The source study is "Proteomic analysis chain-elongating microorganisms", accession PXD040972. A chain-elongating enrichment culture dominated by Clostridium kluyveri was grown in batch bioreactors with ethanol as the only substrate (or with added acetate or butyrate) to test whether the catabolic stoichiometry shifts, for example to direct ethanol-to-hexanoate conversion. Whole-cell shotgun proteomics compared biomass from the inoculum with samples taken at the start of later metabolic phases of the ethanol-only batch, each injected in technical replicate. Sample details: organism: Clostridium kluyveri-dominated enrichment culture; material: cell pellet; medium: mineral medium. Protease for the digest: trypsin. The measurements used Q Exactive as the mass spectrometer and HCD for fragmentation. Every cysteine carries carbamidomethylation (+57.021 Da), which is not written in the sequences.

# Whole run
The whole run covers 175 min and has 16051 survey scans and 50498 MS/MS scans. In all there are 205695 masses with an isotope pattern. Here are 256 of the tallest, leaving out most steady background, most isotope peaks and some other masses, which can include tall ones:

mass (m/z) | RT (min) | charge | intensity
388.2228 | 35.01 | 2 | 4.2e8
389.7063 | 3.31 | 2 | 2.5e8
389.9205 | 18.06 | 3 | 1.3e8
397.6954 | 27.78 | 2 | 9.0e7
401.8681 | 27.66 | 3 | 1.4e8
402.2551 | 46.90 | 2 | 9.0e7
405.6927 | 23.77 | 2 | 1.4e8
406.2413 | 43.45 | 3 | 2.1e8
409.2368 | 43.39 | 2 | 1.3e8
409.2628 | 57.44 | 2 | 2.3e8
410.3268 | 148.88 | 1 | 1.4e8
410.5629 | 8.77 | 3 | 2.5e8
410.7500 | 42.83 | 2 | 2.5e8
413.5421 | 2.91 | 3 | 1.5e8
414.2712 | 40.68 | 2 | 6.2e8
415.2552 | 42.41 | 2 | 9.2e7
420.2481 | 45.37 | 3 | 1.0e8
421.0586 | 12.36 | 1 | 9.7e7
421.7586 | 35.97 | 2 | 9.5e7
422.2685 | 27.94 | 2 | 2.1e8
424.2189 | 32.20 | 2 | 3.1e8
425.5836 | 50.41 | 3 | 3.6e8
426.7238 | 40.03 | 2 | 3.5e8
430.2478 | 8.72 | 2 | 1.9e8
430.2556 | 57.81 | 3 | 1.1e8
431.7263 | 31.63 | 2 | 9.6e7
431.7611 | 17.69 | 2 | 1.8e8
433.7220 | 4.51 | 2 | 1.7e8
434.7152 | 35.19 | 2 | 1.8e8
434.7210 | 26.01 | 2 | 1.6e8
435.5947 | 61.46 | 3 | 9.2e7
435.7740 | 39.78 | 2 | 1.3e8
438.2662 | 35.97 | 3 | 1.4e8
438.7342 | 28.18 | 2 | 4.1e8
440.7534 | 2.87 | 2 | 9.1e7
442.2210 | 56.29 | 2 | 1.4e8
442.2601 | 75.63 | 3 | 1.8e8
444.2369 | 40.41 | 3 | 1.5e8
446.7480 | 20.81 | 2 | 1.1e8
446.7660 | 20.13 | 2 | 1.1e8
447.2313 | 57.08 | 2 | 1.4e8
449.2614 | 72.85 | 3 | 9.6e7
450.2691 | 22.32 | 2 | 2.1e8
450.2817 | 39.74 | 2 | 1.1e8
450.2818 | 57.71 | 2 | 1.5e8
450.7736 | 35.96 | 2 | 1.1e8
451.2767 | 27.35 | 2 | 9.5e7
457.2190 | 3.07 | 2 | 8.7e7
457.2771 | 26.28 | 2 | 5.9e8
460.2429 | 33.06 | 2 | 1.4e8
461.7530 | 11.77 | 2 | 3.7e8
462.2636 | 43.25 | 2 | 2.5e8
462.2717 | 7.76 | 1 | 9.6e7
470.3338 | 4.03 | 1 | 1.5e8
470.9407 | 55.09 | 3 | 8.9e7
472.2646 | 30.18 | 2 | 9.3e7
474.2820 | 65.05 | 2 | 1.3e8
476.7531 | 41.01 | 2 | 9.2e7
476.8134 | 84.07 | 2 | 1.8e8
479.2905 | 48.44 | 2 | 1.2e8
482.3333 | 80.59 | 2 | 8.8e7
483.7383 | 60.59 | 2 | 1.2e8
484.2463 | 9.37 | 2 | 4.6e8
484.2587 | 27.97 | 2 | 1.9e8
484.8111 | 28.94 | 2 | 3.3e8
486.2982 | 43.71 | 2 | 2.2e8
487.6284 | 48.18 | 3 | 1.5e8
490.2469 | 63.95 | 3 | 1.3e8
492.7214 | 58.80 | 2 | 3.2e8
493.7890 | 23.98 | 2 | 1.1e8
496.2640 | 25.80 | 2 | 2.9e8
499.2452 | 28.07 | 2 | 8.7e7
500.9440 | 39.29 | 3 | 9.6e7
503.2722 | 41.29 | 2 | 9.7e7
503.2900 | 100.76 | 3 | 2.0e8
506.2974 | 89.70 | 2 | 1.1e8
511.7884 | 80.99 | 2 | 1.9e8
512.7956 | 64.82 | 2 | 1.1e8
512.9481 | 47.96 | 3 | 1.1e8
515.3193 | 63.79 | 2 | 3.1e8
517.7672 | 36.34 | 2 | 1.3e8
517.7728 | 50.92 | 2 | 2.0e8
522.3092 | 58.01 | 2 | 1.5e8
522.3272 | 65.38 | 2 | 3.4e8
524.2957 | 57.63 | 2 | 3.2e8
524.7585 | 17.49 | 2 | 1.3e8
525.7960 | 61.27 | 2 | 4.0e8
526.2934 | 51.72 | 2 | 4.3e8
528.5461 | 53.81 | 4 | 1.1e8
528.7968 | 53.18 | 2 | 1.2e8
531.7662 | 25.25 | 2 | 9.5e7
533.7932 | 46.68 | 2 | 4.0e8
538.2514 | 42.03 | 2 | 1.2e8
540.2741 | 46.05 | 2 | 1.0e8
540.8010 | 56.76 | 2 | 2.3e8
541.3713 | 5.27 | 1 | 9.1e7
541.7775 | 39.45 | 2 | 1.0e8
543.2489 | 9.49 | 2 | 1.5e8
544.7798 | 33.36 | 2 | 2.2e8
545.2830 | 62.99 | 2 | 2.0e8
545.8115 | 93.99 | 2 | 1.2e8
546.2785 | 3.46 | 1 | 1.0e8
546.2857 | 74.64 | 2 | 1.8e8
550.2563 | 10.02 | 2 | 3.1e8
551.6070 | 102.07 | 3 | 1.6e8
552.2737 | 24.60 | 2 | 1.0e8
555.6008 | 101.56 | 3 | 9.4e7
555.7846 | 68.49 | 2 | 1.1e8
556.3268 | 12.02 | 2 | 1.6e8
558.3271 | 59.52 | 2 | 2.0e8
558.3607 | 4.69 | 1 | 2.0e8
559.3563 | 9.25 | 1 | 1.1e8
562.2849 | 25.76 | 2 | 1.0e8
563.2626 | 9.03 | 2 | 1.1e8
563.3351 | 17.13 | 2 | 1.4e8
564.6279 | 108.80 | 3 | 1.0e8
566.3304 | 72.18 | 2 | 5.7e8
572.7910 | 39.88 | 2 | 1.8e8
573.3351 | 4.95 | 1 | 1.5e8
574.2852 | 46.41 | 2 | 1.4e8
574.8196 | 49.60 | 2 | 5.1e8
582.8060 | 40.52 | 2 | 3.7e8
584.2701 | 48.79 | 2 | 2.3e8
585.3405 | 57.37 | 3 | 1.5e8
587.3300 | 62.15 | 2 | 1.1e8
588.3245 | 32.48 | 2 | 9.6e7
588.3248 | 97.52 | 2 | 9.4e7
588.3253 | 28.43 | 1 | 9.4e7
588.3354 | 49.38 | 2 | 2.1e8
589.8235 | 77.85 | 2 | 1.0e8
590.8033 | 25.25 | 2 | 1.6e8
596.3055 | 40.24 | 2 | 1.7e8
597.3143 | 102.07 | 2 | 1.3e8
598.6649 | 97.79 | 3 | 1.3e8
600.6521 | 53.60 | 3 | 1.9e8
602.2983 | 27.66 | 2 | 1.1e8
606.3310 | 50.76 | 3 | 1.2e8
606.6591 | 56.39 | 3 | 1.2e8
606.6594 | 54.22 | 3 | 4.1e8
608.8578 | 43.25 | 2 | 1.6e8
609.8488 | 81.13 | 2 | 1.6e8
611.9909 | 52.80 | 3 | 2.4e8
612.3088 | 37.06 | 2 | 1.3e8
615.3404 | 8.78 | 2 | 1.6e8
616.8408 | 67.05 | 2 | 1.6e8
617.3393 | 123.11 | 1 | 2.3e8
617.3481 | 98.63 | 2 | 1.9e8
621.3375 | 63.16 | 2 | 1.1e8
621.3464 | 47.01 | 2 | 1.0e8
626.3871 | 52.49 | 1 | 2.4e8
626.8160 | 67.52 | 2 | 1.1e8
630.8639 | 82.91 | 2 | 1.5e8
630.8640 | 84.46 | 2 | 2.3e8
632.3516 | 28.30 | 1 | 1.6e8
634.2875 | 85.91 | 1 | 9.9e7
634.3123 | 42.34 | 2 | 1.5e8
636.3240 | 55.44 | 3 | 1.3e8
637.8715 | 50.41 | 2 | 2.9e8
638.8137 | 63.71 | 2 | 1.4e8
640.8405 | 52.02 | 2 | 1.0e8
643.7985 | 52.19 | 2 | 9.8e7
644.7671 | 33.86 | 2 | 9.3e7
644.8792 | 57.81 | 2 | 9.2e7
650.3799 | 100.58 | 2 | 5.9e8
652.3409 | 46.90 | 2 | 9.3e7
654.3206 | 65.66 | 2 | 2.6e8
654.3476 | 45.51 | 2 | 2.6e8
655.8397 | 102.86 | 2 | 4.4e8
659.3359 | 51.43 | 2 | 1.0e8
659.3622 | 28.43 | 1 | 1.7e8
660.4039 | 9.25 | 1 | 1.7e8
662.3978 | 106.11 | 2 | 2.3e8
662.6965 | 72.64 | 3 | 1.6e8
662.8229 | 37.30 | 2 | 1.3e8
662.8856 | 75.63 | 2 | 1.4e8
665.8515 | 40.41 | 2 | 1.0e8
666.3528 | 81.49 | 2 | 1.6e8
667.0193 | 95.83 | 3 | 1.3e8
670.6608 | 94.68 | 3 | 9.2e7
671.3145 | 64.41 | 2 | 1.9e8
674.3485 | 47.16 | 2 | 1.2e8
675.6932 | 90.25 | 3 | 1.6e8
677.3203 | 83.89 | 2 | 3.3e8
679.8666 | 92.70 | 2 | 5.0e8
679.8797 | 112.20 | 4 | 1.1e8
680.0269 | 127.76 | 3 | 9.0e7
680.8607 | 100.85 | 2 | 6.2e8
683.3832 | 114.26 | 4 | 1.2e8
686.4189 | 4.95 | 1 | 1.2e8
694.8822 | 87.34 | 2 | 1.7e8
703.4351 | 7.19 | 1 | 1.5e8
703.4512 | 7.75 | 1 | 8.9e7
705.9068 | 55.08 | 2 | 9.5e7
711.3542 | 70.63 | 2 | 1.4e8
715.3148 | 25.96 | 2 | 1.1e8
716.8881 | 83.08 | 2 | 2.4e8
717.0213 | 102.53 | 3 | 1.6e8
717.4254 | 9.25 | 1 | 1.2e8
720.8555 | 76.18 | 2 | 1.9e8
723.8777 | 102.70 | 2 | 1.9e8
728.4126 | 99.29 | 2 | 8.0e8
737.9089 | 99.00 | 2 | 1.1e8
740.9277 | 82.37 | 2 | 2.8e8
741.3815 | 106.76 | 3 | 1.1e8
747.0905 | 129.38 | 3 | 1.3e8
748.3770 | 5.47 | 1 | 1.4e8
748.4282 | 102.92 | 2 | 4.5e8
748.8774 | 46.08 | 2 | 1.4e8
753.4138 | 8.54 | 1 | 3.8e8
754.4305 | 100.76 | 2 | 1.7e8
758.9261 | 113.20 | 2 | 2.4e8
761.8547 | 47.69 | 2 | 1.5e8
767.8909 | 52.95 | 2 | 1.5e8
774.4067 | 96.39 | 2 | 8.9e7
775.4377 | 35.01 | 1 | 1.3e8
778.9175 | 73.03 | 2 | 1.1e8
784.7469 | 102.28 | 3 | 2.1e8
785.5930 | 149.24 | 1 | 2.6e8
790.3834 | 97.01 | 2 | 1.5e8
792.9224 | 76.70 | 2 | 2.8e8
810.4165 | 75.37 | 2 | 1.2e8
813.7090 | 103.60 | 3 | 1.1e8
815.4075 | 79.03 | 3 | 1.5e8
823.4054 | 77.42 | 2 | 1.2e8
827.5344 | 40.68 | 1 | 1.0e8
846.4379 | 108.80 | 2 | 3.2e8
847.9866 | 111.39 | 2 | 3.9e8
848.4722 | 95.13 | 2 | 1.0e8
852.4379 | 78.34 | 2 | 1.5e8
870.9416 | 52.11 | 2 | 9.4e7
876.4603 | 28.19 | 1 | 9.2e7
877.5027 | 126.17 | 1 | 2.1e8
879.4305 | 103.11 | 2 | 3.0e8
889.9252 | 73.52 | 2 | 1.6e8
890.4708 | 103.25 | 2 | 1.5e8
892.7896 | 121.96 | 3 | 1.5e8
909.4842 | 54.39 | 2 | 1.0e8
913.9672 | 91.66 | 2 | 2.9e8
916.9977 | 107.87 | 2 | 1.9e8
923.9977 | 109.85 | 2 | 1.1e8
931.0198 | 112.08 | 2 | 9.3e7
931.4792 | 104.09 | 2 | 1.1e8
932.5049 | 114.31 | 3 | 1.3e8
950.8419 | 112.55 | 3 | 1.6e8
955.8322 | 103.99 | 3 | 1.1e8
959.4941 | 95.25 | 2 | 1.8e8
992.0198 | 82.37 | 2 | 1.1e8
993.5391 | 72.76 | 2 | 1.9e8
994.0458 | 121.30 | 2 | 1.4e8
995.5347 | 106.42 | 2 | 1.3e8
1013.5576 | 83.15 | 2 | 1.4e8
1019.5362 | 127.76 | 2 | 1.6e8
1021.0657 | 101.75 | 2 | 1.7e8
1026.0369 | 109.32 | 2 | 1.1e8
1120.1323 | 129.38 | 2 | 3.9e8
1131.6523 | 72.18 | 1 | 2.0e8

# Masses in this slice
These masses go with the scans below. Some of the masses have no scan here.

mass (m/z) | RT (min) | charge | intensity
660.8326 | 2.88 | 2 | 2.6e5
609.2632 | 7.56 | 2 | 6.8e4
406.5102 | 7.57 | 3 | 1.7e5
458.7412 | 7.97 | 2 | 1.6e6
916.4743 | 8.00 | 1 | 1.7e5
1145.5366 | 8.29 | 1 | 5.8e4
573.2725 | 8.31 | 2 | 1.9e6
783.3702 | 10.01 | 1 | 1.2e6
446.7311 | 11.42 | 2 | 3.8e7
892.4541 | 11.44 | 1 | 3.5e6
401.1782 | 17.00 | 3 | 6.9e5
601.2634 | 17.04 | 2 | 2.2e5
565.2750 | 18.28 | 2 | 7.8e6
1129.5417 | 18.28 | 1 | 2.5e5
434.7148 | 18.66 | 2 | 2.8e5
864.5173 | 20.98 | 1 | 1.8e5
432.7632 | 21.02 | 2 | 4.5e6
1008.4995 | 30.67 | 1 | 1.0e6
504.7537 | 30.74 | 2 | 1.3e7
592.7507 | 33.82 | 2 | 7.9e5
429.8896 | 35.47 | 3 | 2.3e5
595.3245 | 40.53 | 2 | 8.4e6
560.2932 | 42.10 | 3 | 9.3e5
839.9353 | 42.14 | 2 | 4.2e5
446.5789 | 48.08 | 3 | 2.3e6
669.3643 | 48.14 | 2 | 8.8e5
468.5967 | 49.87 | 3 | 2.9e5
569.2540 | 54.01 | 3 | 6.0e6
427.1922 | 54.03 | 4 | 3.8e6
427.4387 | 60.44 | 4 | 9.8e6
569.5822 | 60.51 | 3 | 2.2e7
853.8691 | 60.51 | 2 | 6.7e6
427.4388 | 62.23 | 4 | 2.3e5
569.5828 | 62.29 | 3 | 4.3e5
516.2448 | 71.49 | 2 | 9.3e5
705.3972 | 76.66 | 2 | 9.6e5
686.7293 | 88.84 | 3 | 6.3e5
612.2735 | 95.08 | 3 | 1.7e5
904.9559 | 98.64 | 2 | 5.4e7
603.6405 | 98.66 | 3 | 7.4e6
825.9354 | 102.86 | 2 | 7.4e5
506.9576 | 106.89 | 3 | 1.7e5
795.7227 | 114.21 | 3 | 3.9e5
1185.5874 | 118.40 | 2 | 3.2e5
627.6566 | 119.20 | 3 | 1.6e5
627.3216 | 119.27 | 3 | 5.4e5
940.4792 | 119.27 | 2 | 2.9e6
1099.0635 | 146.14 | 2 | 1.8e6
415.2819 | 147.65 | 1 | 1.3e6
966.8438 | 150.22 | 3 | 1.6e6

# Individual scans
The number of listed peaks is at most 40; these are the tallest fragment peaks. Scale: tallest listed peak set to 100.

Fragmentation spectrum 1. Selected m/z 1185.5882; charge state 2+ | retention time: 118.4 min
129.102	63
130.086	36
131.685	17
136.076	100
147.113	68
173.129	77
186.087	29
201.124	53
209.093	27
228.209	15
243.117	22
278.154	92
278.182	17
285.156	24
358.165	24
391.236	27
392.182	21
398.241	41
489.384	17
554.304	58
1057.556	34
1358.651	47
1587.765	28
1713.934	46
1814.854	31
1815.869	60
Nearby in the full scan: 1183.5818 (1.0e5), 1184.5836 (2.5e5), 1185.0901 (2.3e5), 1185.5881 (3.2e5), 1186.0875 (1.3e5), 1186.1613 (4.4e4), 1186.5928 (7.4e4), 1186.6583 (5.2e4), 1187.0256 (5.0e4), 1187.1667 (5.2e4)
First choice: TVLDTLREEGEDVELDYIMK isolated at M+2 [90%]
Assignments:
  129.102 y1-H2O
  130.086 y1-NH3
  136.076 imm Y
  147.113 y1
  173.129 a2
  201.124 b2
  278.154 y2
  391.236 y3
  392.182 int(LDY)
  554.304 y4
  1057.556 b9
  1358.651 b12
  1814.854 b16
  1815.869 b16 isotope

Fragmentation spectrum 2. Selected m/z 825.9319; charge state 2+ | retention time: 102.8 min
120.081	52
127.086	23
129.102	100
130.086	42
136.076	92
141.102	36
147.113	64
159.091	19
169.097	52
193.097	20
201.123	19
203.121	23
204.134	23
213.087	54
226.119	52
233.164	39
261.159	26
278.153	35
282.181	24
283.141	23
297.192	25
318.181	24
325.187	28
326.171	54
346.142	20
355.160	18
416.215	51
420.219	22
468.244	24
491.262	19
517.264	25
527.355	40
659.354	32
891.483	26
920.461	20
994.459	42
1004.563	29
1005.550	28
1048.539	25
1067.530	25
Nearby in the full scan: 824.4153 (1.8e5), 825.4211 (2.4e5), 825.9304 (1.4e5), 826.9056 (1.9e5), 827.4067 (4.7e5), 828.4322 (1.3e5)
First choice: GYGGAITMLVAVTPDGK isolated at M+1 [55%] or YTWRIAEGGELVEK [10%] or something unlisted [35%]
More than one peptide fits the precursor and some of the fragments.
Assignments, taking the likeliest candidate:
  129.102 y1-H2O
  130.086 y1-NH3
  136.076 imm Y
  147.113 y1
  193.097 a2
  204.134 y2
  416.215 y4
  517.264 y5

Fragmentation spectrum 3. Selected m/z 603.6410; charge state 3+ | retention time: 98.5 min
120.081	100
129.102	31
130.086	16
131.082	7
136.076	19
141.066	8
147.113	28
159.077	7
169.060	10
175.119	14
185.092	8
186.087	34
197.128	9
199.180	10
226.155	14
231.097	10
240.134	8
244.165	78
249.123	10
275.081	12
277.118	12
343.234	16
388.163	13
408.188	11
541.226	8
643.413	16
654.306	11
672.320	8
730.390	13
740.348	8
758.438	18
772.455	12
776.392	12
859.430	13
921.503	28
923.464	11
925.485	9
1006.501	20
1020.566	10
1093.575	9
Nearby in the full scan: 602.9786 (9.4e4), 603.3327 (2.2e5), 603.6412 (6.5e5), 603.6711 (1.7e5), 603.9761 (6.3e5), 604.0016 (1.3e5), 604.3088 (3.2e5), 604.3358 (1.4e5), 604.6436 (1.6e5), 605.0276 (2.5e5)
First choice: ASSTTELIFENCIVPK [90%]
Assignments:
  120.081 imm F
  129.102 y1-H2O
  130.086 y1-NH3
  131.082 a2
  141.066 b2-H2O
  147.113 y1
  159.077 b2
  197.128 int(VP)
  226.155 y2-H2O
  231.097 int(TE)
  244.165 y2
  249.123 int(FE-CO)
  275.081 int(NC)
  277.118 int(FE)
  343.234 y3
  388.163 int(NCI)
  672.320 b7-H2O
  730.390 y6
  859.430 y7
  1006.501 y8

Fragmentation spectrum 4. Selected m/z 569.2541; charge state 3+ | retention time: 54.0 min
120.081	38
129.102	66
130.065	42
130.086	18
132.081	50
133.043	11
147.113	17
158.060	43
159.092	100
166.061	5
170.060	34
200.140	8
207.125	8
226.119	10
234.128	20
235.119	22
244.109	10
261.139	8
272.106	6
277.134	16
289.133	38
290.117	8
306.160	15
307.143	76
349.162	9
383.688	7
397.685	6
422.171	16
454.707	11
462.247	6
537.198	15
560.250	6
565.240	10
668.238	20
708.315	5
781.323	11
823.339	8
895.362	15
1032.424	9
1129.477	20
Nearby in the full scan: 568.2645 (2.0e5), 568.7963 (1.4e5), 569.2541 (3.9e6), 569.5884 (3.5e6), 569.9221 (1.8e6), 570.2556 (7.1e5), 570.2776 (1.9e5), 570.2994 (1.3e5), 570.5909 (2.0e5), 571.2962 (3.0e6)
First choice: WFDKPHNLMDDCK [99%]
Assignments:
  120.081 imm F
  129.102 y1-H2O
  130.086 y1-NH3
  133.043 imm C(cam)
  147.113 y1
  159.092 imm W
  207.125 int(PH-CO)
  235.119 int(PH)
  289.133 y2-H2O
  290.117 y2-NH3
  306.160 a2
  307.143 y2
  349.162 int(PHN)
  397.685 b6-NH3 2+
  422.171 y3
  454.707 b7-NH3 2+
  462.247 int(PHNL)
  537.198 y4
  560.250 b4-NH3
  565.240 y9 2+
  668.238 y5
  708.315 int(PHNLMD)
  781.323 y6
  895.362 y7
  1032.424 y8
  1129.477 y9

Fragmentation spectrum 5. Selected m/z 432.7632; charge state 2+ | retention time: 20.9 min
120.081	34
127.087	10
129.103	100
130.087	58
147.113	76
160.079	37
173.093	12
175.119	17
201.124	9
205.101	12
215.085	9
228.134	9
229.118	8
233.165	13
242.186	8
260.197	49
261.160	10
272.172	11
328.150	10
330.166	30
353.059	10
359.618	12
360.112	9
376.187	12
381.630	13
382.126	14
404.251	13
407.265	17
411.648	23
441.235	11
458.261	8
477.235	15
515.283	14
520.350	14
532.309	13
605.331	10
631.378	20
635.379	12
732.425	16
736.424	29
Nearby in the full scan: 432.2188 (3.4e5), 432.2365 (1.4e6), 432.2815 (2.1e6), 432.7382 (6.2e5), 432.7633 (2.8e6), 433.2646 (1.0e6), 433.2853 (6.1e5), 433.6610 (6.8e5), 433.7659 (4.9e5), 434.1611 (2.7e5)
First choice: KTDIFIK [99%]
Assignments:
  120.081 imm F
  129.103 y1-H2O
  130.087 y1-NH3
  147.113 y1
  201.124 int(DI-CO)
  229.118 int(DI)
  233.165 int(IF-CO)
  242.186 y2-H2O
  260.197 y2
  261.160 int(IF)
  328.150 b3-NH3
  330.166 int(TDI)
  376.187 int(DIF)
  407.265 y3
  441.235 b4-NH3
  458.261 b4
  477.235 int(TDIF)
  520.350 y4
  605.331 b5
  635.379 y5
  736.424 y6

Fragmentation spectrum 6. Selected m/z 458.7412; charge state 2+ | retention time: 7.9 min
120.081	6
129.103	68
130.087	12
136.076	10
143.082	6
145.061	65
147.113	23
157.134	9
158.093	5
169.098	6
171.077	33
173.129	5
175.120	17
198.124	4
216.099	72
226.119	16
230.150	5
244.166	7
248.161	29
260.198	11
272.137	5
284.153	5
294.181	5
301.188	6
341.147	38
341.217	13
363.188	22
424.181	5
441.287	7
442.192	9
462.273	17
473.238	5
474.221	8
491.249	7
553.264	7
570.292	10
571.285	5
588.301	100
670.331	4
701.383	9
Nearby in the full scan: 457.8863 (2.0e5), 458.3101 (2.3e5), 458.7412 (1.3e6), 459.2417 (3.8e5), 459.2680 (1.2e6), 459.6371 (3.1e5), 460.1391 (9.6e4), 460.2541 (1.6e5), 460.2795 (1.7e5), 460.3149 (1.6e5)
First choice: SGALPQDTK [99%]
Assignments:
  129.103 y1-H2O
  130.087 y1-NH3
  145.061 b2
  147.113 y1
  198.124 int(PQ-CO)
  216.099 b3
  226.119 int(PQ)
  230.150 y2-H2O
  248.161 y2
  341.147 int(PQD)
  363.188 y3
  442.192 int(PQDT)
  473.238 y4-H2O
  474.221 y4-NH3
  491.249 y4
  570.292 y5-H2O
  588.301 y5
  701.383 y6

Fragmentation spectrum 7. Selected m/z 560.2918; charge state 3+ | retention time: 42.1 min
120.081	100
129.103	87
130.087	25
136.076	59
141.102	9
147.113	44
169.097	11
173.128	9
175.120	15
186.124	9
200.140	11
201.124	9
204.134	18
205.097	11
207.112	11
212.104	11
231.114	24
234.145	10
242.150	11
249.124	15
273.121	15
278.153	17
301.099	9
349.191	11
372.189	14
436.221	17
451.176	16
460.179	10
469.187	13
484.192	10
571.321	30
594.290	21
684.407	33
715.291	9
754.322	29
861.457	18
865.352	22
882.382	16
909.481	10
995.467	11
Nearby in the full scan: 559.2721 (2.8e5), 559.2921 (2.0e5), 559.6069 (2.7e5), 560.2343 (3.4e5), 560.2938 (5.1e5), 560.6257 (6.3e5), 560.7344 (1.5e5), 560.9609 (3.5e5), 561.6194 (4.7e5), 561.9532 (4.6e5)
First choice: AKNSAVILQCSASAMK [99%]
Assignments:
  129.103 y1-H2O
  130.087 y1-NH3
  147.113 y1
  200.140 b2
  273.121 int(NSA)
  278.153 y2
  349.191 y3
  372.189 int(NSAV)
  436.221 y4
  571.321 b6
  594.290 y6
  684.407 b7
  754.322 y7
  865.352 y8-NH3
  882.382 y8
  995.467 y9

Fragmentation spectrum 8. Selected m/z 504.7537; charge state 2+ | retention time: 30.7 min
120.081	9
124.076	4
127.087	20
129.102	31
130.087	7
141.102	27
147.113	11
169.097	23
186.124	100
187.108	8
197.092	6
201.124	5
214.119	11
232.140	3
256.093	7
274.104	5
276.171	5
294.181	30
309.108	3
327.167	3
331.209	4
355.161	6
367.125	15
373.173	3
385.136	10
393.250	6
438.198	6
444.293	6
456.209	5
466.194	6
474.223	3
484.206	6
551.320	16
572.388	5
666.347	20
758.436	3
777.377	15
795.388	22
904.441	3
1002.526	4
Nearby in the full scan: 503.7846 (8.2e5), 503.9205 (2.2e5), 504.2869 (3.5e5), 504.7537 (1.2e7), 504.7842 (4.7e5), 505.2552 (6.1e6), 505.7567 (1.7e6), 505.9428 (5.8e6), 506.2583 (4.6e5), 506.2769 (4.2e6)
First choice: NVEN(deam)GTVFK [99%]
Assignments:
  120.081 imm F
  129.102 y1-H2O
  130.087 y1-NH3
  147.113 y1
  186.124 a2
  197.092 b2-NH3
  201.124 int(TV)
  214.119 b2
  256.093 int(N(deam)GT-H2O)
  274.104 int(N(deam)GT)
  276.171 y2-H2O
  294.181 y2
  373.173 int(N(deam)GTV)
  393.250 y3
  551.320 y5
  666.347 y6
  777.377 y7-H2O
  795.388 y7

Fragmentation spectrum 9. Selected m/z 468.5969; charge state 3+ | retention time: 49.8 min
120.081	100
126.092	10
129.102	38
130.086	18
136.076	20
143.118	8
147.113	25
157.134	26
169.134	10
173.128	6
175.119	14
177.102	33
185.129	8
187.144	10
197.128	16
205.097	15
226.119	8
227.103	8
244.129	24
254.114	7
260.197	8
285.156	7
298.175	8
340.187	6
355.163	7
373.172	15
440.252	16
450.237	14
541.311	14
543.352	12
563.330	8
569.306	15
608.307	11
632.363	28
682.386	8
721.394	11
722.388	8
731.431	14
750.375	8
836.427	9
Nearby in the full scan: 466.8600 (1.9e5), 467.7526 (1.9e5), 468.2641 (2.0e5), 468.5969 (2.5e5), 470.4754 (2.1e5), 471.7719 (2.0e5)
First choice: DRPTVIICSTIK isolated at M+1 [90%]
Assignments:
  129.102 y1-H2O
  130.086 y1-NH3
  147.113 y1
  260.197 y2
  285.156 b5 2+
  541.311 a5
  569.306 b5
  608.307 y5
  682.386 b6
  721.394 y6

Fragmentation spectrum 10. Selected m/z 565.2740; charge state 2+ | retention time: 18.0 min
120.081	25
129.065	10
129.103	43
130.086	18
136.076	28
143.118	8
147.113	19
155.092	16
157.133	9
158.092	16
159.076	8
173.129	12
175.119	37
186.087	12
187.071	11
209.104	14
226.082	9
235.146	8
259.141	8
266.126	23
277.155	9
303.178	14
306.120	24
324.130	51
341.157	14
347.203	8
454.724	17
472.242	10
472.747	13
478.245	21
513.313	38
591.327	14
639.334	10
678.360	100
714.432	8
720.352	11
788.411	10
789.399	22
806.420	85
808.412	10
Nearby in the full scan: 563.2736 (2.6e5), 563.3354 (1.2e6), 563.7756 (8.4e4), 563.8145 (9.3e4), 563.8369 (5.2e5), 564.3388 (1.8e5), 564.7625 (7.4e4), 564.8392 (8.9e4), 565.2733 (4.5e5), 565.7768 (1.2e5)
First choice: DAHQSLMATR [99%]
Assignments:
  158.092 y1-NH3
  159.076 a2
  175.119 y1
  187.071 b2
  209.104 int(AH)
  259.141 y2-NH3
  266.126 int(HQ)
  306.120 b3-H2O
  324.130 b3
  347.203 y3
  472.242 y8 2+
  478.245 y4
  591.327 y5
  678.360 y6
  788.411 y7-H2O
  789.399 y7-NH3
  806.420 y7

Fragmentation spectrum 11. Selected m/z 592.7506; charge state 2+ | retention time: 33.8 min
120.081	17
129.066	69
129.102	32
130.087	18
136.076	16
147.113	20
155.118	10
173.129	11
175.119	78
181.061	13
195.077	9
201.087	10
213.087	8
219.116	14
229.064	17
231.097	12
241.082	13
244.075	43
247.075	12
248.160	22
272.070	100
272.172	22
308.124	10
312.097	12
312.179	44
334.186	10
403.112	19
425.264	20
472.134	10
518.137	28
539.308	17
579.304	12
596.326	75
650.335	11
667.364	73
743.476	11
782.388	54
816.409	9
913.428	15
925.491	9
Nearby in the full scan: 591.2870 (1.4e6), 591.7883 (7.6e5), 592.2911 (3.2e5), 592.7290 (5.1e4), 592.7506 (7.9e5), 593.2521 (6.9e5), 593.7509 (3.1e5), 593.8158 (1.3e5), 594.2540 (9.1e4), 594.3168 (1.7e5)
First choice: (pyro)-QCMDAGNLHR [99%]
Assignments:
  129.066 int(AG)
  175.119 y1
  244.075 a2
  247.075 int(MD)
  272.070 b2
  312.179 y2
  334.186 y6 2+
  403.112 b3
  425.264 y3
  518.137 b4
  539.308 y4
  579.304 y5-NH3
  596.326 y5
  650.335 y6-NH3
  667.364 y6
  782.388 y7
  913.428 y8

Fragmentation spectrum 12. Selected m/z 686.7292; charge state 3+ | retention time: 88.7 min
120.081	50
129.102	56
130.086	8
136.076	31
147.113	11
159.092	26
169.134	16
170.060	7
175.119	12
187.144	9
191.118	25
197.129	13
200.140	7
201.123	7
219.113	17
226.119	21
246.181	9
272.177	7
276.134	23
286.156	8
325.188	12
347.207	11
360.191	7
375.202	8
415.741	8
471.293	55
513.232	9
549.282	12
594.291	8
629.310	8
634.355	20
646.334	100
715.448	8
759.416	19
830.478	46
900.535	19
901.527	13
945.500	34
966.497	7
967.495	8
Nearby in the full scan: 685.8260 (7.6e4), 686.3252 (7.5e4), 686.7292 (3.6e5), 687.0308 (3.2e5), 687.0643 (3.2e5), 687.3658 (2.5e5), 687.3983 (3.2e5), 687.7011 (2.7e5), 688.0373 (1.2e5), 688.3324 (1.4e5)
First choice: KNIIFVAGGVGTAPVYPQVK [90%]
Assignments:
  120.081 imm F
  129.102 y1-H2O
  130.086 y1-NH3
  136.076 imm Y
  147.113 y1
  226.119 b2-NH3
  246.181 y2
  325.188 int(PQV)
  360.191 int(PVY)
  375.202 int(FVAG)
  415.741 y7 2+
  471.293 y4
  634.355 y5
  715.448 b6
  830.478 y7
  900.535 b9

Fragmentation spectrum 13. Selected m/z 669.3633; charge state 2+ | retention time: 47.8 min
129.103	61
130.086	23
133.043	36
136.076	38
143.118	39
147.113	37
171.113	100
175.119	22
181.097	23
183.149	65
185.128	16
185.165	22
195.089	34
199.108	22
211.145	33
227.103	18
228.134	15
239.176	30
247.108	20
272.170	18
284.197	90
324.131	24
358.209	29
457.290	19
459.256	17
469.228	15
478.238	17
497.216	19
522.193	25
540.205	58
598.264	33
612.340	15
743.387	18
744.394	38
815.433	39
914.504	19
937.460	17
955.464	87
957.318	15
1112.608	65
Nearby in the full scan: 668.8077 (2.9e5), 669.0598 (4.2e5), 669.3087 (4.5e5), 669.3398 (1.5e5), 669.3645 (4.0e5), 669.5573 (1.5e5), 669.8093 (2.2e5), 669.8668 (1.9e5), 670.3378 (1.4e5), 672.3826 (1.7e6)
First choice: VAIVPDHFTPNK [99%]
Assignments:
  129.103 y1-H2O
  130.086 y1-NH3
  143.118 a2
  147.113 y1
  171.113 b2
  284.197 b3
  358.209 y3
  459.256 y4
  469.228 y8-H2O 2+
  478.238 y8 2+
  497.216 int(PDHF)
  598.264 int(PDHFT)
  743.387 y6
  937.460 y8-H2O
  955.464 y8

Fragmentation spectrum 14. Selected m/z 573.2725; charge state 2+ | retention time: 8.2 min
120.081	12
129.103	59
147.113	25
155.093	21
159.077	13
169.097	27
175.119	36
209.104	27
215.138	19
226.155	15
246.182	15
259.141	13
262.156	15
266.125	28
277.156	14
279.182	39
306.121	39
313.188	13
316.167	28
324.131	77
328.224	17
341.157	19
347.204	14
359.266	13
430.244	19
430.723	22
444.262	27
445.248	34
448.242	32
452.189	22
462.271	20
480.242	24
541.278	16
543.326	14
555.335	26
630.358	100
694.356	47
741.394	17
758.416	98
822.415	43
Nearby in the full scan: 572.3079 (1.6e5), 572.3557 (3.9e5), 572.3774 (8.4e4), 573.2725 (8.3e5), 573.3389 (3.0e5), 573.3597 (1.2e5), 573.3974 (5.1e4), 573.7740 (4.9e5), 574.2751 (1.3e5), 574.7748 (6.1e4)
Relative to scan 10, the neutral mass is about 16.00 Da heavier. The peaks in common include scan 10's b3, y1 and y3. Moved by the same mass, divided by the ion's charge: scan 10's y6 to 694.356, y7 to 822.415, y8 2+ to 480.242.
First choice: DAHQSLM(ox)ATR [99%]
Assignments:
  159.077 a2
  175.119 y1
  259.141 y2-NH3
  306.121 b3-H2O
  324.131 b3
  347.204 y3
  430.244 y4-CH4SO
  448.242 y8-CH4SO 2+
  452.189 b4
  480.242 y8 2+
  541.278 prec-CH4SO 2+
  543.326 y5-CH4SO
  630.358 y6-CH4SO
  694.356 y6
  758.416 y7-CH4SO
  822.415 y7

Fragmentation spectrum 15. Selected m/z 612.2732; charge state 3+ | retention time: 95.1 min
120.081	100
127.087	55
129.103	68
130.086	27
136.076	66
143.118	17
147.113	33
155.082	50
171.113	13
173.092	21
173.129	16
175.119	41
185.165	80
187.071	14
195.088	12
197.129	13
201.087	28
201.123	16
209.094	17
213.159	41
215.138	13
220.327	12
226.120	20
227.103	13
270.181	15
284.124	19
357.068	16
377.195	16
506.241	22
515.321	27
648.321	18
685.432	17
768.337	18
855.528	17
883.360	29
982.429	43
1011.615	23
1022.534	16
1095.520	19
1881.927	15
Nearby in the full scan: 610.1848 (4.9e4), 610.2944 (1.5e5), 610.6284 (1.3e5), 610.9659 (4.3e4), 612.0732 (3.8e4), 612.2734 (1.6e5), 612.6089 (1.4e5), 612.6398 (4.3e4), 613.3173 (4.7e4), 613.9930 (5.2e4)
First choice: GPEFDGHLVDFDEAMR [99%]
Assignments:
  120.081 imm F
  127.087 a2
  155.082 b2
  175.119 y1
  284.124 b3
  377.195 y3
  506.241 y4
  768.337 y6
  883.360 y7
  982.429 y8
  1095.520 y9

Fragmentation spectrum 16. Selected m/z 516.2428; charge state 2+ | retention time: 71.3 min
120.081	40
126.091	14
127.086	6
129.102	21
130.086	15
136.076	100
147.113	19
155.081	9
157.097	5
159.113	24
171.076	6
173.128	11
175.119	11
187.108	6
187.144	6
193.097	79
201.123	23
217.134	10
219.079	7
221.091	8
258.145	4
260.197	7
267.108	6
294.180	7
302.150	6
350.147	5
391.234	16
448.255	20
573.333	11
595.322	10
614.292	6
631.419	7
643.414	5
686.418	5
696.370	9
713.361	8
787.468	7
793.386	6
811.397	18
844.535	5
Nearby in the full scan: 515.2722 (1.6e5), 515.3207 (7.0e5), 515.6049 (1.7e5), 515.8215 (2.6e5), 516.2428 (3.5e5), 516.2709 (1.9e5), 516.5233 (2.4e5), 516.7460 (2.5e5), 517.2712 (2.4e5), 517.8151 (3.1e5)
First choice: GYDTFGPFK [99%]
Assignments:
  120.081 imm F
  127.086 int(GP-CO)
  129.102 y1-H2O
  130.086 y1-NH3
  136.076 imm Y
  147.113 y1
  155.081 int(GP)
  193.097 a2
  221.091 b2
  294.180 y2
  302.150 int(FGP)
  391.234 y3
  448.255 y4
  595.322 y5
  696.370 y6
  793.386 y7-H2O
  811.397 y7

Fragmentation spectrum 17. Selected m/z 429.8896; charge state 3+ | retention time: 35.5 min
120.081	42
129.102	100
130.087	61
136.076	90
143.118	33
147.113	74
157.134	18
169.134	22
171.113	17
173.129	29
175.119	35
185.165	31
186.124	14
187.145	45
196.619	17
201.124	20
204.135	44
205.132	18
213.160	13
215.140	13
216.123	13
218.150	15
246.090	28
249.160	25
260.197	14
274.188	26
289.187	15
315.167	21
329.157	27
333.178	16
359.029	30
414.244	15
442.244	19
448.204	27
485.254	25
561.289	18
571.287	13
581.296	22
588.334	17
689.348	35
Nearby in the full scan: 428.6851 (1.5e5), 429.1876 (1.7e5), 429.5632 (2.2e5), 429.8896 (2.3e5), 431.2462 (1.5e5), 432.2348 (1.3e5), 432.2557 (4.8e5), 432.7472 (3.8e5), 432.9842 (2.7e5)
First choice: GRDLEEGLEAAK [99%]
Assignments:
  129.102 y1-H2O
  130.087 y1-NH3
  147.113 y1
  201.124 y2-NH3
  218.150 y2
  289.187 y3
  329.157 b3
  414.244 a4
  442.244 b4
  571.287 b5
  588.334 y6

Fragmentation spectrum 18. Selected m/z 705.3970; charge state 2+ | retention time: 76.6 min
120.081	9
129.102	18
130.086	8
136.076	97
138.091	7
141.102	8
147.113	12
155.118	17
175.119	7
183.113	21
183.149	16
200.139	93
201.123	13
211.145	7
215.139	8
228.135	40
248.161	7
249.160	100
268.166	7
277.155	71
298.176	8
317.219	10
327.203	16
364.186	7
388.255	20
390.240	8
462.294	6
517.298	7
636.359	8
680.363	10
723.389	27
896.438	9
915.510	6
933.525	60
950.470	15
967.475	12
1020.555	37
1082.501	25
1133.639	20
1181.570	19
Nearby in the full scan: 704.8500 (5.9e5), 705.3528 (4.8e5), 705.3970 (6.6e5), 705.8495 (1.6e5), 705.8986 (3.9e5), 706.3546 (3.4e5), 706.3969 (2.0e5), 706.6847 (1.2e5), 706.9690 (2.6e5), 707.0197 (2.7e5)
First choice: IYLSPISSSTLTK [99%]
Assignments:
  129.102 y1-H2O
  130.086 y1-NH3
  136.076 imm Y
  147.113 y1
  183.113 int(LS-H2O)
  183.149 int(PI-CO)
  201.123 int(LS)
  211.145 int(PI)
  215.139 int(TL)
  248.161 y2
  249.160 a2
  277.155 b2
  298.176 int(LSP)
  364.186 int(YLS)
  390.240 b3
  462.294 y4
  636.359 y6
  723.389 y7
  915.510 y9-H2O
  933.525 y9
  1020.555 y10
  1133.639 y11

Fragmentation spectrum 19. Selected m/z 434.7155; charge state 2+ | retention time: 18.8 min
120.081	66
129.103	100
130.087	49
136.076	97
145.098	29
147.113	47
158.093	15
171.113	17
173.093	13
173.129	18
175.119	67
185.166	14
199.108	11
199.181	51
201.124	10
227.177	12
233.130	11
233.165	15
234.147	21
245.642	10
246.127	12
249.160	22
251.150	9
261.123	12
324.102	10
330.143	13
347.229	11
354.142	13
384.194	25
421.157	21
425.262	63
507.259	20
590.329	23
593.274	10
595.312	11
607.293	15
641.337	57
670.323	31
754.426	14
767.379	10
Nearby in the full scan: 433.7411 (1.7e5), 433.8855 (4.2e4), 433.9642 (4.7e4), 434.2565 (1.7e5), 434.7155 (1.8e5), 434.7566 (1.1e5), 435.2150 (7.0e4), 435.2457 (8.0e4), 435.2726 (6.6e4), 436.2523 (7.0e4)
First choice: TPYCISK [99%]
Assignments:
  129.103 y1-H2O
  130.087 y1-NH3
  136.076 imm Y
  147.113 y1
  171.113 a2
  199.108 b2
  234.147 y2
  347.229 y3
  384.194 y6 2+
  421.157 int(PYC)
  507.259 y4
  670.323 y5
  767.379 y6

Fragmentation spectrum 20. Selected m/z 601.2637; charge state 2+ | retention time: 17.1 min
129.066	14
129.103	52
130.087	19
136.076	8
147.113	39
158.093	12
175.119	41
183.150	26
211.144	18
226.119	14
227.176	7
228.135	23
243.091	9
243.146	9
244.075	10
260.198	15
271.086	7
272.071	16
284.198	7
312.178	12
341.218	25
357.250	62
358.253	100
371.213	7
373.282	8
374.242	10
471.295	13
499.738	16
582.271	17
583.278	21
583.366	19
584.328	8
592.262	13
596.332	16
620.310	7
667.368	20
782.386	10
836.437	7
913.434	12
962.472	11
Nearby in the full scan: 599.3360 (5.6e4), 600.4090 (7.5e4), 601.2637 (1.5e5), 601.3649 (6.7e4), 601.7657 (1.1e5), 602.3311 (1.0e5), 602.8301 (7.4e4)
Against scan 11, this peptide measures about 17.03 Da heavier. The peaks in common include scan 11's y1, y2, y5, y6, y7 and y8.
First choice: QCMDAGNLHR [99%]
Assignments:
  158.093 y1-NH3
  175.119 y1
  271.086 b2-H2O
  272.071 b2-NH3
  312.178 y2
  592.262 prec-H2O 2+
  596.332 y5
  667.368 y6
  782.386 y7
  913.434 y8

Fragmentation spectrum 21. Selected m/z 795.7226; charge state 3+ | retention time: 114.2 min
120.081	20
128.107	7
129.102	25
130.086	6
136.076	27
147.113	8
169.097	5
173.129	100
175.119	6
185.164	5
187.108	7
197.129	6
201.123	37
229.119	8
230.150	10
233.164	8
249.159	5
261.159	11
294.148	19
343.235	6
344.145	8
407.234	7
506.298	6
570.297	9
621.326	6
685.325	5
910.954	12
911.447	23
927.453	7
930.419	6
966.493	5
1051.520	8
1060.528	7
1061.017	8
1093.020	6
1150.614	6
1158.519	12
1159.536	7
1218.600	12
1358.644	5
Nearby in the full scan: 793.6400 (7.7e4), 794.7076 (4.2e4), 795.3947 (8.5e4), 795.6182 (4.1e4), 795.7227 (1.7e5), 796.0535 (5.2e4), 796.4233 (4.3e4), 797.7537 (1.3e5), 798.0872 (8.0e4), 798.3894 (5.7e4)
First choice: TVLDTLREEGEDVELDYIM(ox)K isolated at M+1 [90%]
Assignments:
  129.102 y1-H2O
  130.086 y1-NH3
  136.076 imm Y
  147.113 y1
  173.129 a2
  201.123 b2
  229.119 int(LD)
  230.150 y2-CH4SO
  294.148 y2
  343.235 y3-CH4SO
  344.145 int(EDV)
  407.234 y3
  506.298 y4-CH4SO
  570.297 y4
  621.326 y5-CH4SO
  685.325 y5
  927.453 y7
  1358.644 b12

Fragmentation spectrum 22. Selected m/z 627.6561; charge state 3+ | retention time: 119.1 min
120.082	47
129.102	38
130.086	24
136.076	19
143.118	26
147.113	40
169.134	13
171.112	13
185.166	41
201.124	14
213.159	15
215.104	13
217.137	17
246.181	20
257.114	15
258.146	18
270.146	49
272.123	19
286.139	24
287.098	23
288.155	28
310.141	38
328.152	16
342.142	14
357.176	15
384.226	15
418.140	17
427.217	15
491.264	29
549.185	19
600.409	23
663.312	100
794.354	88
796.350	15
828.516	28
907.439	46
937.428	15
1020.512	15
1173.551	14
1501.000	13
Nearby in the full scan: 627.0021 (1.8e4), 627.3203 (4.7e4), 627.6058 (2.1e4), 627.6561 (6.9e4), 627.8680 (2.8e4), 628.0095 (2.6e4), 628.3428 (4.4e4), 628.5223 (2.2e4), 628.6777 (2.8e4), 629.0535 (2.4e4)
First choice: SSIVDGLSTLIMGDNMVK isolated at M+1 [90%]
Assignments:
  129.102 y1-H2O
  130.086 y1-NH3
  143.118 int(GL-CO)
  147.113 y1
  171.112 int(GL)
  185.166 int(IV-CO)
  201.124 int(SI)
  213.159 int(IV)
  215.104 int(VD)
  246.181 y2
  258.146 int(GLS)
  270.146 b3-H2O
  272.123 int(VDG)
  286.139 int(DGL)
  287.098 int(GDN)
  288.155 b3
  418.140 int(MGDN)
  491.264 y4
  663.312 y6
  794.354 y7
  907.439 y8
  1020.512 y9

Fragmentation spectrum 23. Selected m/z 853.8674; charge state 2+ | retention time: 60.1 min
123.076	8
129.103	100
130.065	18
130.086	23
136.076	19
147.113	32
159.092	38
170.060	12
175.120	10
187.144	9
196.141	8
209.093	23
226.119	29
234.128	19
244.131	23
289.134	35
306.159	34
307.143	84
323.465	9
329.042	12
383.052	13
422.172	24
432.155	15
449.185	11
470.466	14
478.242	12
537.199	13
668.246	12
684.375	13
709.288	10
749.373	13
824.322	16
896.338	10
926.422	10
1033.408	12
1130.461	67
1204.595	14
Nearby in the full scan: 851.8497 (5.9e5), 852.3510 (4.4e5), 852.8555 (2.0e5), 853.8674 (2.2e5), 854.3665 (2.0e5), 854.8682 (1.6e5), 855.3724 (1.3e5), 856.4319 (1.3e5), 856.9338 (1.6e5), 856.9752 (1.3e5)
Relative to scan 4, the neutral mass is about 0.98 Da heavier. Recurring here: scan 4's y1, y2, y3, y4 and y5. Moved by the same mass: scan 4's y7 to 896.338, y8 to 1033.408, y9 to 1130.461.
First choice: WFDKPHN(deam)LMDDCK [98%]
Assignments:
  129.103 y1-H2O
  130.086 y1-NH3
  147.113 y1
  159.092 imm W
  244.131 int(DK)
  289.134 y2-H2O
  306.159 a2
  307.143 y2
  422.172 y3
  449.185 b3
  478.242 int(DKPH)
  537.199 y4
  668.246 y5
  896.338 y7
  926.422 b7
  1033.408 y8
  1130.461 y9

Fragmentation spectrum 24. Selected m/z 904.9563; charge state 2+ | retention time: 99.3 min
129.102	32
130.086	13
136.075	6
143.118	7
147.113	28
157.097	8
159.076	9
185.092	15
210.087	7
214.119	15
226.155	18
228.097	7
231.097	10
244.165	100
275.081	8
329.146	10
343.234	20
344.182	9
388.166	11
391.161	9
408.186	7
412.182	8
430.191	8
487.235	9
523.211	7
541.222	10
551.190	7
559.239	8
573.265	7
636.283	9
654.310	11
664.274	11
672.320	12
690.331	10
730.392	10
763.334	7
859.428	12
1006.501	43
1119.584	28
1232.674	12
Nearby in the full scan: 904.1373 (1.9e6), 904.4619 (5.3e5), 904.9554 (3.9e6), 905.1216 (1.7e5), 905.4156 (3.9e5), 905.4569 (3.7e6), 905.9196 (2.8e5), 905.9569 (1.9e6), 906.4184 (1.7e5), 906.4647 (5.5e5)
The same neutral mass as scan 3, in a different charge state. The peaks in common include scan 3's b2, y1, y2, y3, y6, y7 and y8.
First choice: ASSTTELIFENCIVPK [99%]
Assignments:
  129.102 y1-H2O
  130.086 y1-NH3
  147.113 y1
  159.076 b2
  226.155 y2-H2O
  228.097 b3-H2O
  231.097 int(TE)
  244.165 y2
  275.081 int(NC)
  329.146 b4-H2O
  343.234 y3
  344.182 int(TEL)
  388.166 int(NCI)
  391.161 int(FEN)
  430.191 b5-H2O
  487.235 int(NCIV)
  551.190 int(FENC)
  559.239 b6-H2O
  672.320 b7-H2O
  690.331 b7
  730.392 y6
  859.428 y7
  1006.501 y8
  1119.584 y9
  1232.674 y10

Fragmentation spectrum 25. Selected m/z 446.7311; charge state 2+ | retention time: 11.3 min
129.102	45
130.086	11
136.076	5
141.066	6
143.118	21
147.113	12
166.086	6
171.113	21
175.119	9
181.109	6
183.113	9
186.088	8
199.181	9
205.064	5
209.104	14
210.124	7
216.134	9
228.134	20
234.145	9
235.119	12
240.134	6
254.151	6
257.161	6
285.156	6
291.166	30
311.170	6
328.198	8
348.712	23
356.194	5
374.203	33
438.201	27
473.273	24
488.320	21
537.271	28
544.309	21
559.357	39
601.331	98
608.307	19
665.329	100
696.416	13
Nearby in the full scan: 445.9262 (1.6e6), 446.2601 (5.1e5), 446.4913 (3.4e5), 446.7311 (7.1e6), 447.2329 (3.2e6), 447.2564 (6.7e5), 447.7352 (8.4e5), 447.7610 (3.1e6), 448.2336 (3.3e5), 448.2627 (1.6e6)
First choice: GGLGAVM(ox)GSK [99%]
Assignments:
  129.102 y1-H2O
  130.086 y1-NH3
  147.113 y1
  210.124 b3-H2O
  216.134 y2-H2O
  228.134 b3
  234.145 y2
  257.161 a4
  285.156 b4
  291.166 y3
  328.198 a5
  356.194 b5
  374.203 y4-CH4SO
  438.201 y4
  473.273 y5-CH4SO
  537.271 y5
  544.309 y6-CH4SO
  601.331 y7-CH4SO
  608.307 y6
  665.329 y7

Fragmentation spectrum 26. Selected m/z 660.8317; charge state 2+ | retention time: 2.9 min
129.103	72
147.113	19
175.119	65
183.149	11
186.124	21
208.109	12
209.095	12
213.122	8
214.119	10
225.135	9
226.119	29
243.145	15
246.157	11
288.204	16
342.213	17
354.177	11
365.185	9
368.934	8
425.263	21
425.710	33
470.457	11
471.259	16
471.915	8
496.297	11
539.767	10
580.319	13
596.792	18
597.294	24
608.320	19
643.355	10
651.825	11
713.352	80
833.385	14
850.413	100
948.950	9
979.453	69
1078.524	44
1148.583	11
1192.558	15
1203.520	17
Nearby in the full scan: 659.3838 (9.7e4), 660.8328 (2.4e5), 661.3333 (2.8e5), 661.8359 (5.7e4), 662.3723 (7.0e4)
First choice: KNVEHGCAHIR [99%]
Assignments:
  175.119 y1
  186.124 int(NV-CO)
  214.119 int(NV)
  225.135 b2-H2O
  226.119 b2-NH3
  243.145 b2
  288.204 y2
  342.213 b3
  425.263 y3
  425.710 y7 2+
  471.259 b4
  496.297 y4
  539.767 y9 2+
  580.319 a5
  596.792 y10 2+
  597.294 y10 2+ isotope
  608.320 b5
  651.825 prec-H2O 2+
  713.352 y6
  833.385 y7-NH3
  850.413 y7
  979.453 y8
  1078.524 y9
  1192.558 y10

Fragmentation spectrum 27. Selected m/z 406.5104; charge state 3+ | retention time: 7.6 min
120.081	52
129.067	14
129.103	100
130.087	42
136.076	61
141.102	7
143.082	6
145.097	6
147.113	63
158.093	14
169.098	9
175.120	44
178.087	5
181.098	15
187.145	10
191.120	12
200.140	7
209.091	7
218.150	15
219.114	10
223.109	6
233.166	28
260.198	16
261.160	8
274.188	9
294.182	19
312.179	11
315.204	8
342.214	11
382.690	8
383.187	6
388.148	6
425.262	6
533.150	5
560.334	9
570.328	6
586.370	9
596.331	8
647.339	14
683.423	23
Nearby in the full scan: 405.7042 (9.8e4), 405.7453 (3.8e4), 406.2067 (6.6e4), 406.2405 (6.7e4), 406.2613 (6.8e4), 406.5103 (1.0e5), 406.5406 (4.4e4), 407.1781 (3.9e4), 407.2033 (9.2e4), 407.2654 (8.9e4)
Relative to scan 20, this peptide measures about 16.00 Da heavier. Recurring here: that scan's y1, y2 and y5.
First choice: QCM(ox)DAGNLHR [90%]
Assignments:
  158.093 y1-NH3
  175.120 y1
  312.179 y2
  382.690 y7-H2O 2+
  383.187 y7-NH3 2+
  425.262 y3
  533.150 b4-H2O
  596.331 y5

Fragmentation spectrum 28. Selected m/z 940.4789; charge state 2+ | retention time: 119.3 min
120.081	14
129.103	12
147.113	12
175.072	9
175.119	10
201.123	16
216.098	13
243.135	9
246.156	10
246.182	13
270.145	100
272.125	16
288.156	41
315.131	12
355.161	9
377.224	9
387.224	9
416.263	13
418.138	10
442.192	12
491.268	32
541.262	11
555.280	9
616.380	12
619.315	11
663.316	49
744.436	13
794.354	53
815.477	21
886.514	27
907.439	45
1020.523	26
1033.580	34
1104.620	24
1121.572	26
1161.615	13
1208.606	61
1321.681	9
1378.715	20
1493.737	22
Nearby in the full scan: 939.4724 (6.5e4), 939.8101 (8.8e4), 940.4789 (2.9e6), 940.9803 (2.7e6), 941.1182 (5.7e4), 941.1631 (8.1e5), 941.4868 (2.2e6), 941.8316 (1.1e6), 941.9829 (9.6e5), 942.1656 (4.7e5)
First choice: SSIVDGLSTLIMGDNMVK [99%]
Assignments:
  129.103 y1-H2O
  147.113 y1
  175.072 b2
  201.123 int(SI)
  246.182 y2
  270.145 b3-H2O
  272.125 int(VDG)
  288.156 b3
  377.224 y3
  387.224 b4
  418.138 int(MGDN)
  491.268 y4
  541.262 b6-H2O
  663.316 y6
  794.354 y7
  907.439 y8
  1020.523 y9
  1121.572 y10
  1208.606 y11
  1321.681 y12
  1378.715 y13
  1493.737 y14
Likely interfering peptide: TNLTIKDFDLIEANEAFAAQSIAVAR (3+, m/z 941.16): y1 175.119, b2 216.098, y2 246.156, y4 416.263, y6 616.380, y7 744.436, y8 815.477, y9 886.514, y10 1033.580, y11 1104.620, b10 1161.615

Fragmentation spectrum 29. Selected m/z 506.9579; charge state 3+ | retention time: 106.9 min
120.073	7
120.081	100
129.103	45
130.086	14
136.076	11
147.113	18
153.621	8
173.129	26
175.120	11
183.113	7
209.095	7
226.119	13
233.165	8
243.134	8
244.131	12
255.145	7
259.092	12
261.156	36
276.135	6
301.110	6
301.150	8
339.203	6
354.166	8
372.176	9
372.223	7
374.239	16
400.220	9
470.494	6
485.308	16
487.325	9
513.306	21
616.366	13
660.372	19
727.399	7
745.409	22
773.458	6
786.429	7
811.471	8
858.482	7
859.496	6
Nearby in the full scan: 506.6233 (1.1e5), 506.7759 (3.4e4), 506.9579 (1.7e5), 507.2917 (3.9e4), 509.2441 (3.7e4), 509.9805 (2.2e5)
First choice: KGDVIFLEELLNK isolated at M+1 [99%]
Assignments:
  120.081 imm F
  129.103 y1-H2O
  130.086 y1-NH3
  147.113 y1
  243.134 int(LE)
  244.131 y2-NH3
  259.092 int(EE)
  261.156 y2
  301.150 b3
  354.166 int(LEE-H2O)
  372.176 int(LEE)
  372.223 a4
  374.239 y3
  400.220 b4
  485.308 a5
  487.325 y4
  513.306 b5
  616.366 y5
  660.372 b6
  727.399 y6-H2O
  745.409 y6
  773.458 b7
  858.482 y7

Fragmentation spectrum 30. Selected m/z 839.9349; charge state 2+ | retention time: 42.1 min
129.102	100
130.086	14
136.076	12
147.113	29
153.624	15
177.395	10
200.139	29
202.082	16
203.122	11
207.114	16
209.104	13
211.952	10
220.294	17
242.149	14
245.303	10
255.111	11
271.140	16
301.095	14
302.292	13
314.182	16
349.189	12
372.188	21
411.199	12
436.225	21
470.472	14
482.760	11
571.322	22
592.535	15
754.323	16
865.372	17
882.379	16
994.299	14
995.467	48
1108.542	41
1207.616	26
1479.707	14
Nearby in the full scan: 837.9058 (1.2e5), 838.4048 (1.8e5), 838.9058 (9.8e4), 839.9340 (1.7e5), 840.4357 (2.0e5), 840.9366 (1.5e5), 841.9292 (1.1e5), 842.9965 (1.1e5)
Same neutral mass as scan 7, in a different charge state and at about the same time. The peaks in common include scan 7's b2, b6, y1, y3, y4, y7, y8 and y9.
First choice: AKNSAVILQCSASAMK [99%]
Assignments:
  129.102 y1-H2O
  130.086 y1-NH3
  147.113 y1
  200.139 b2
  202.082 int(NS)
  242.149 int(LQ)
  314.182 b3
  349.189 y3
  372.188 int(NSAV)
  436.225 y4
  571.322 b6
  754.323 y7
  882.379 y8
  995.467 y9
  1108.542 y10
  1207.616 y11
  1479.707 y14

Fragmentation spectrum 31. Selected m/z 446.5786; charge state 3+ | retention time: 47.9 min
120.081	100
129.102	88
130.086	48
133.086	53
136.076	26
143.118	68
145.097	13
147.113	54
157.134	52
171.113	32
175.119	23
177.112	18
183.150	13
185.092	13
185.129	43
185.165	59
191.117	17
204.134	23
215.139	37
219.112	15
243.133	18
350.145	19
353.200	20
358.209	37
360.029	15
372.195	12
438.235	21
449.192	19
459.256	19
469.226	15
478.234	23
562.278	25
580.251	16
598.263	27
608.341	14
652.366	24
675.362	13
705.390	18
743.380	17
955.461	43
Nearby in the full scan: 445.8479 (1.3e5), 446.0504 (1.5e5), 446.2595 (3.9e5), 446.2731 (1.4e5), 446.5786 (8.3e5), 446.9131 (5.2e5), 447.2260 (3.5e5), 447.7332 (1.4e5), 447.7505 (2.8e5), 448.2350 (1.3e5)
The same neutral mass as scan 13, in a different charge state and at about the same time. Shared peaks include scan 13's b2, y1, y3, y4, y6, y8 and y8 2+.
First choice: VAIVPDHFTPNK [99%]
Assignments:
  120.081 imm F
  129.102 y1-H2O
  130.086 y1-NH3
  143.118 a2
  147.113 y1
  171.113 b2
  350.145 int(PDH)
  358.209 y3
  372.195 y6 2+
  459.256 y4
  469.226 y8-H2O 2+
  478.234 y8 2+
  598.263 int(PDHFT)
  743.380 y6
  955.461 y8

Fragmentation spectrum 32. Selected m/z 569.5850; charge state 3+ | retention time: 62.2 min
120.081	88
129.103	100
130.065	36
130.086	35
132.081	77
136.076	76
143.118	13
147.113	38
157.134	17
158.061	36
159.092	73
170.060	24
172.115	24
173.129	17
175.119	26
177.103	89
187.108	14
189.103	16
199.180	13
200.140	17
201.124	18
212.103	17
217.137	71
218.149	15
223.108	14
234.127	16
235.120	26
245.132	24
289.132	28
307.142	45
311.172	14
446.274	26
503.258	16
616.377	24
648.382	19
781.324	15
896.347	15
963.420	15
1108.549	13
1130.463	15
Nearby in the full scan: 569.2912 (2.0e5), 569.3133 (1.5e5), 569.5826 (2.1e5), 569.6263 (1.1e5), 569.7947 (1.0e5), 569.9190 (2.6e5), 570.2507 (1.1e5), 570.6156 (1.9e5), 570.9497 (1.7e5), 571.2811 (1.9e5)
The same neutral mass as scan 23, in a different charge state, but 2 min later. Shared peaks include that scan's y1, y2, y7 and y9.
First choice: WFDKPHN(deam)LMDDCK [85%] or something unlisted [15%]
Assignments:
  120.081 imm F
  129.103 y1-H2O
  130.086 y1-NH3
  147.113 y1
  159.092 imm W
  289.132 y2-H2O
  307.142 y2
  781.324 y6
  896.347 y7
  1130.463 y9

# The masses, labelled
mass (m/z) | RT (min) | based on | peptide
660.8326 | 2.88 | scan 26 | KNVEHGCAHIR
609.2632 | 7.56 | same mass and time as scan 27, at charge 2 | QCM(ox)DAGNLHR
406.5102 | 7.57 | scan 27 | QCM(ox)DAGNLHR
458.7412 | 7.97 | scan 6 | SGALPQDTK
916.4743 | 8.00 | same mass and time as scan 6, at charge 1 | SGALPQDTK
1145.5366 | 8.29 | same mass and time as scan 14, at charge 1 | DAHQSLM(ox)ATR
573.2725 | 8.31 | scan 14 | DAHQSLM(ox)ATR
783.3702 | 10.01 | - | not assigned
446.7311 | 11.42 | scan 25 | GGLGAVM(ox)GSK
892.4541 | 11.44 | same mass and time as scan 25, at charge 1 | GGLGAVM(ox)GSK
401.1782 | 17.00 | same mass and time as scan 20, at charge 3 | QCMDAGNLHR
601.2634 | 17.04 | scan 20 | QCMDAGNLHR
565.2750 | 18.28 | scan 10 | DAHQSLMATR
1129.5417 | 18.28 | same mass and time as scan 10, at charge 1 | DAHQSLMATR
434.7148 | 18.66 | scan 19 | TPYCISK
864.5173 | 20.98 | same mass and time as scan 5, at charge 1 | KTDIFIK
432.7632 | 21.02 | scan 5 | KTDIFIK
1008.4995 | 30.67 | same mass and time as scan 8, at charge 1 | NVEN(deam)GTVFK
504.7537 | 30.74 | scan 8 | NVEN(deam)GTVFK
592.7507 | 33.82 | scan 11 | (pyro)-QCMDAGNLHR
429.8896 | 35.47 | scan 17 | GRDLEEGLEAAK
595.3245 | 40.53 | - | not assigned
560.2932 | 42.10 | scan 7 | AKNSAVILQCSASAMK
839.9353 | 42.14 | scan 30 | AKNSAVILQCSASAMK
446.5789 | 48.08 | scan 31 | VAIVPDHFTPNK
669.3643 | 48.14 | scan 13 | VAIVPDHFTPNK
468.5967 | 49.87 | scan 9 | DRPTVIICSTIK isolated at M+1
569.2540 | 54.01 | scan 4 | WFDKPHNLMDDCK
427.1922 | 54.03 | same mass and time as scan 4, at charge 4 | WFDKPHNLMDDCK
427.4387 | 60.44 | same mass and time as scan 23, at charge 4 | WFDKPHN(deam)LMDDCK
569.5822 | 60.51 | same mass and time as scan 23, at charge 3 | WFDKPHN(deam)LMDDCK
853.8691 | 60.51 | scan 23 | WFDKPHN(deam)LMDDCK
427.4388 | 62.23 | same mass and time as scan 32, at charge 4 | WFDKPHN(deam)LMDDCK
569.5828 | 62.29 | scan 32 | WFDKPHN(deam)LMDDCK
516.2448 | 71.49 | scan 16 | GYDTFGPFK
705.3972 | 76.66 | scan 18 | IYLSPISSSTLTK
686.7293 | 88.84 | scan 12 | KNIIFVAGGVGTAPVYPQVK
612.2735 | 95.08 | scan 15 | GPEFDGHLVDFDEAMR
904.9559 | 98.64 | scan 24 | ASSTTELIFENCIVPK
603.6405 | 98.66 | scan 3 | ASSTTELIFENCIVPK
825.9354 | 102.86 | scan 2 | GYGGAITMLVAVTPDGK isolated at M+1 (uncertain)
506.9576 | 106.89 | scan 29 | KGDVIFLEELLNK isolated at M+1
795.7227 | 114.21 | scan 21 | TVLDTLREEGEDVELDYIM(ox)K isolated at M+1
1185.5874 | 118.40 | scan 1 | TVLDTLREEGEDVELDYIMK isolated at M+2
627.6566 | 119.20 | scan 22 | SSIVDGLSTLIMGDNMVK isolated at M+1
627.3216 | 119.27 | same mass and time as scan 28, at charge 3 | SSIVDGLSTLIMGDNMVK
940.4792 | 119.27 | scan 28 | SSIVDGLSTLIMGDNMVK
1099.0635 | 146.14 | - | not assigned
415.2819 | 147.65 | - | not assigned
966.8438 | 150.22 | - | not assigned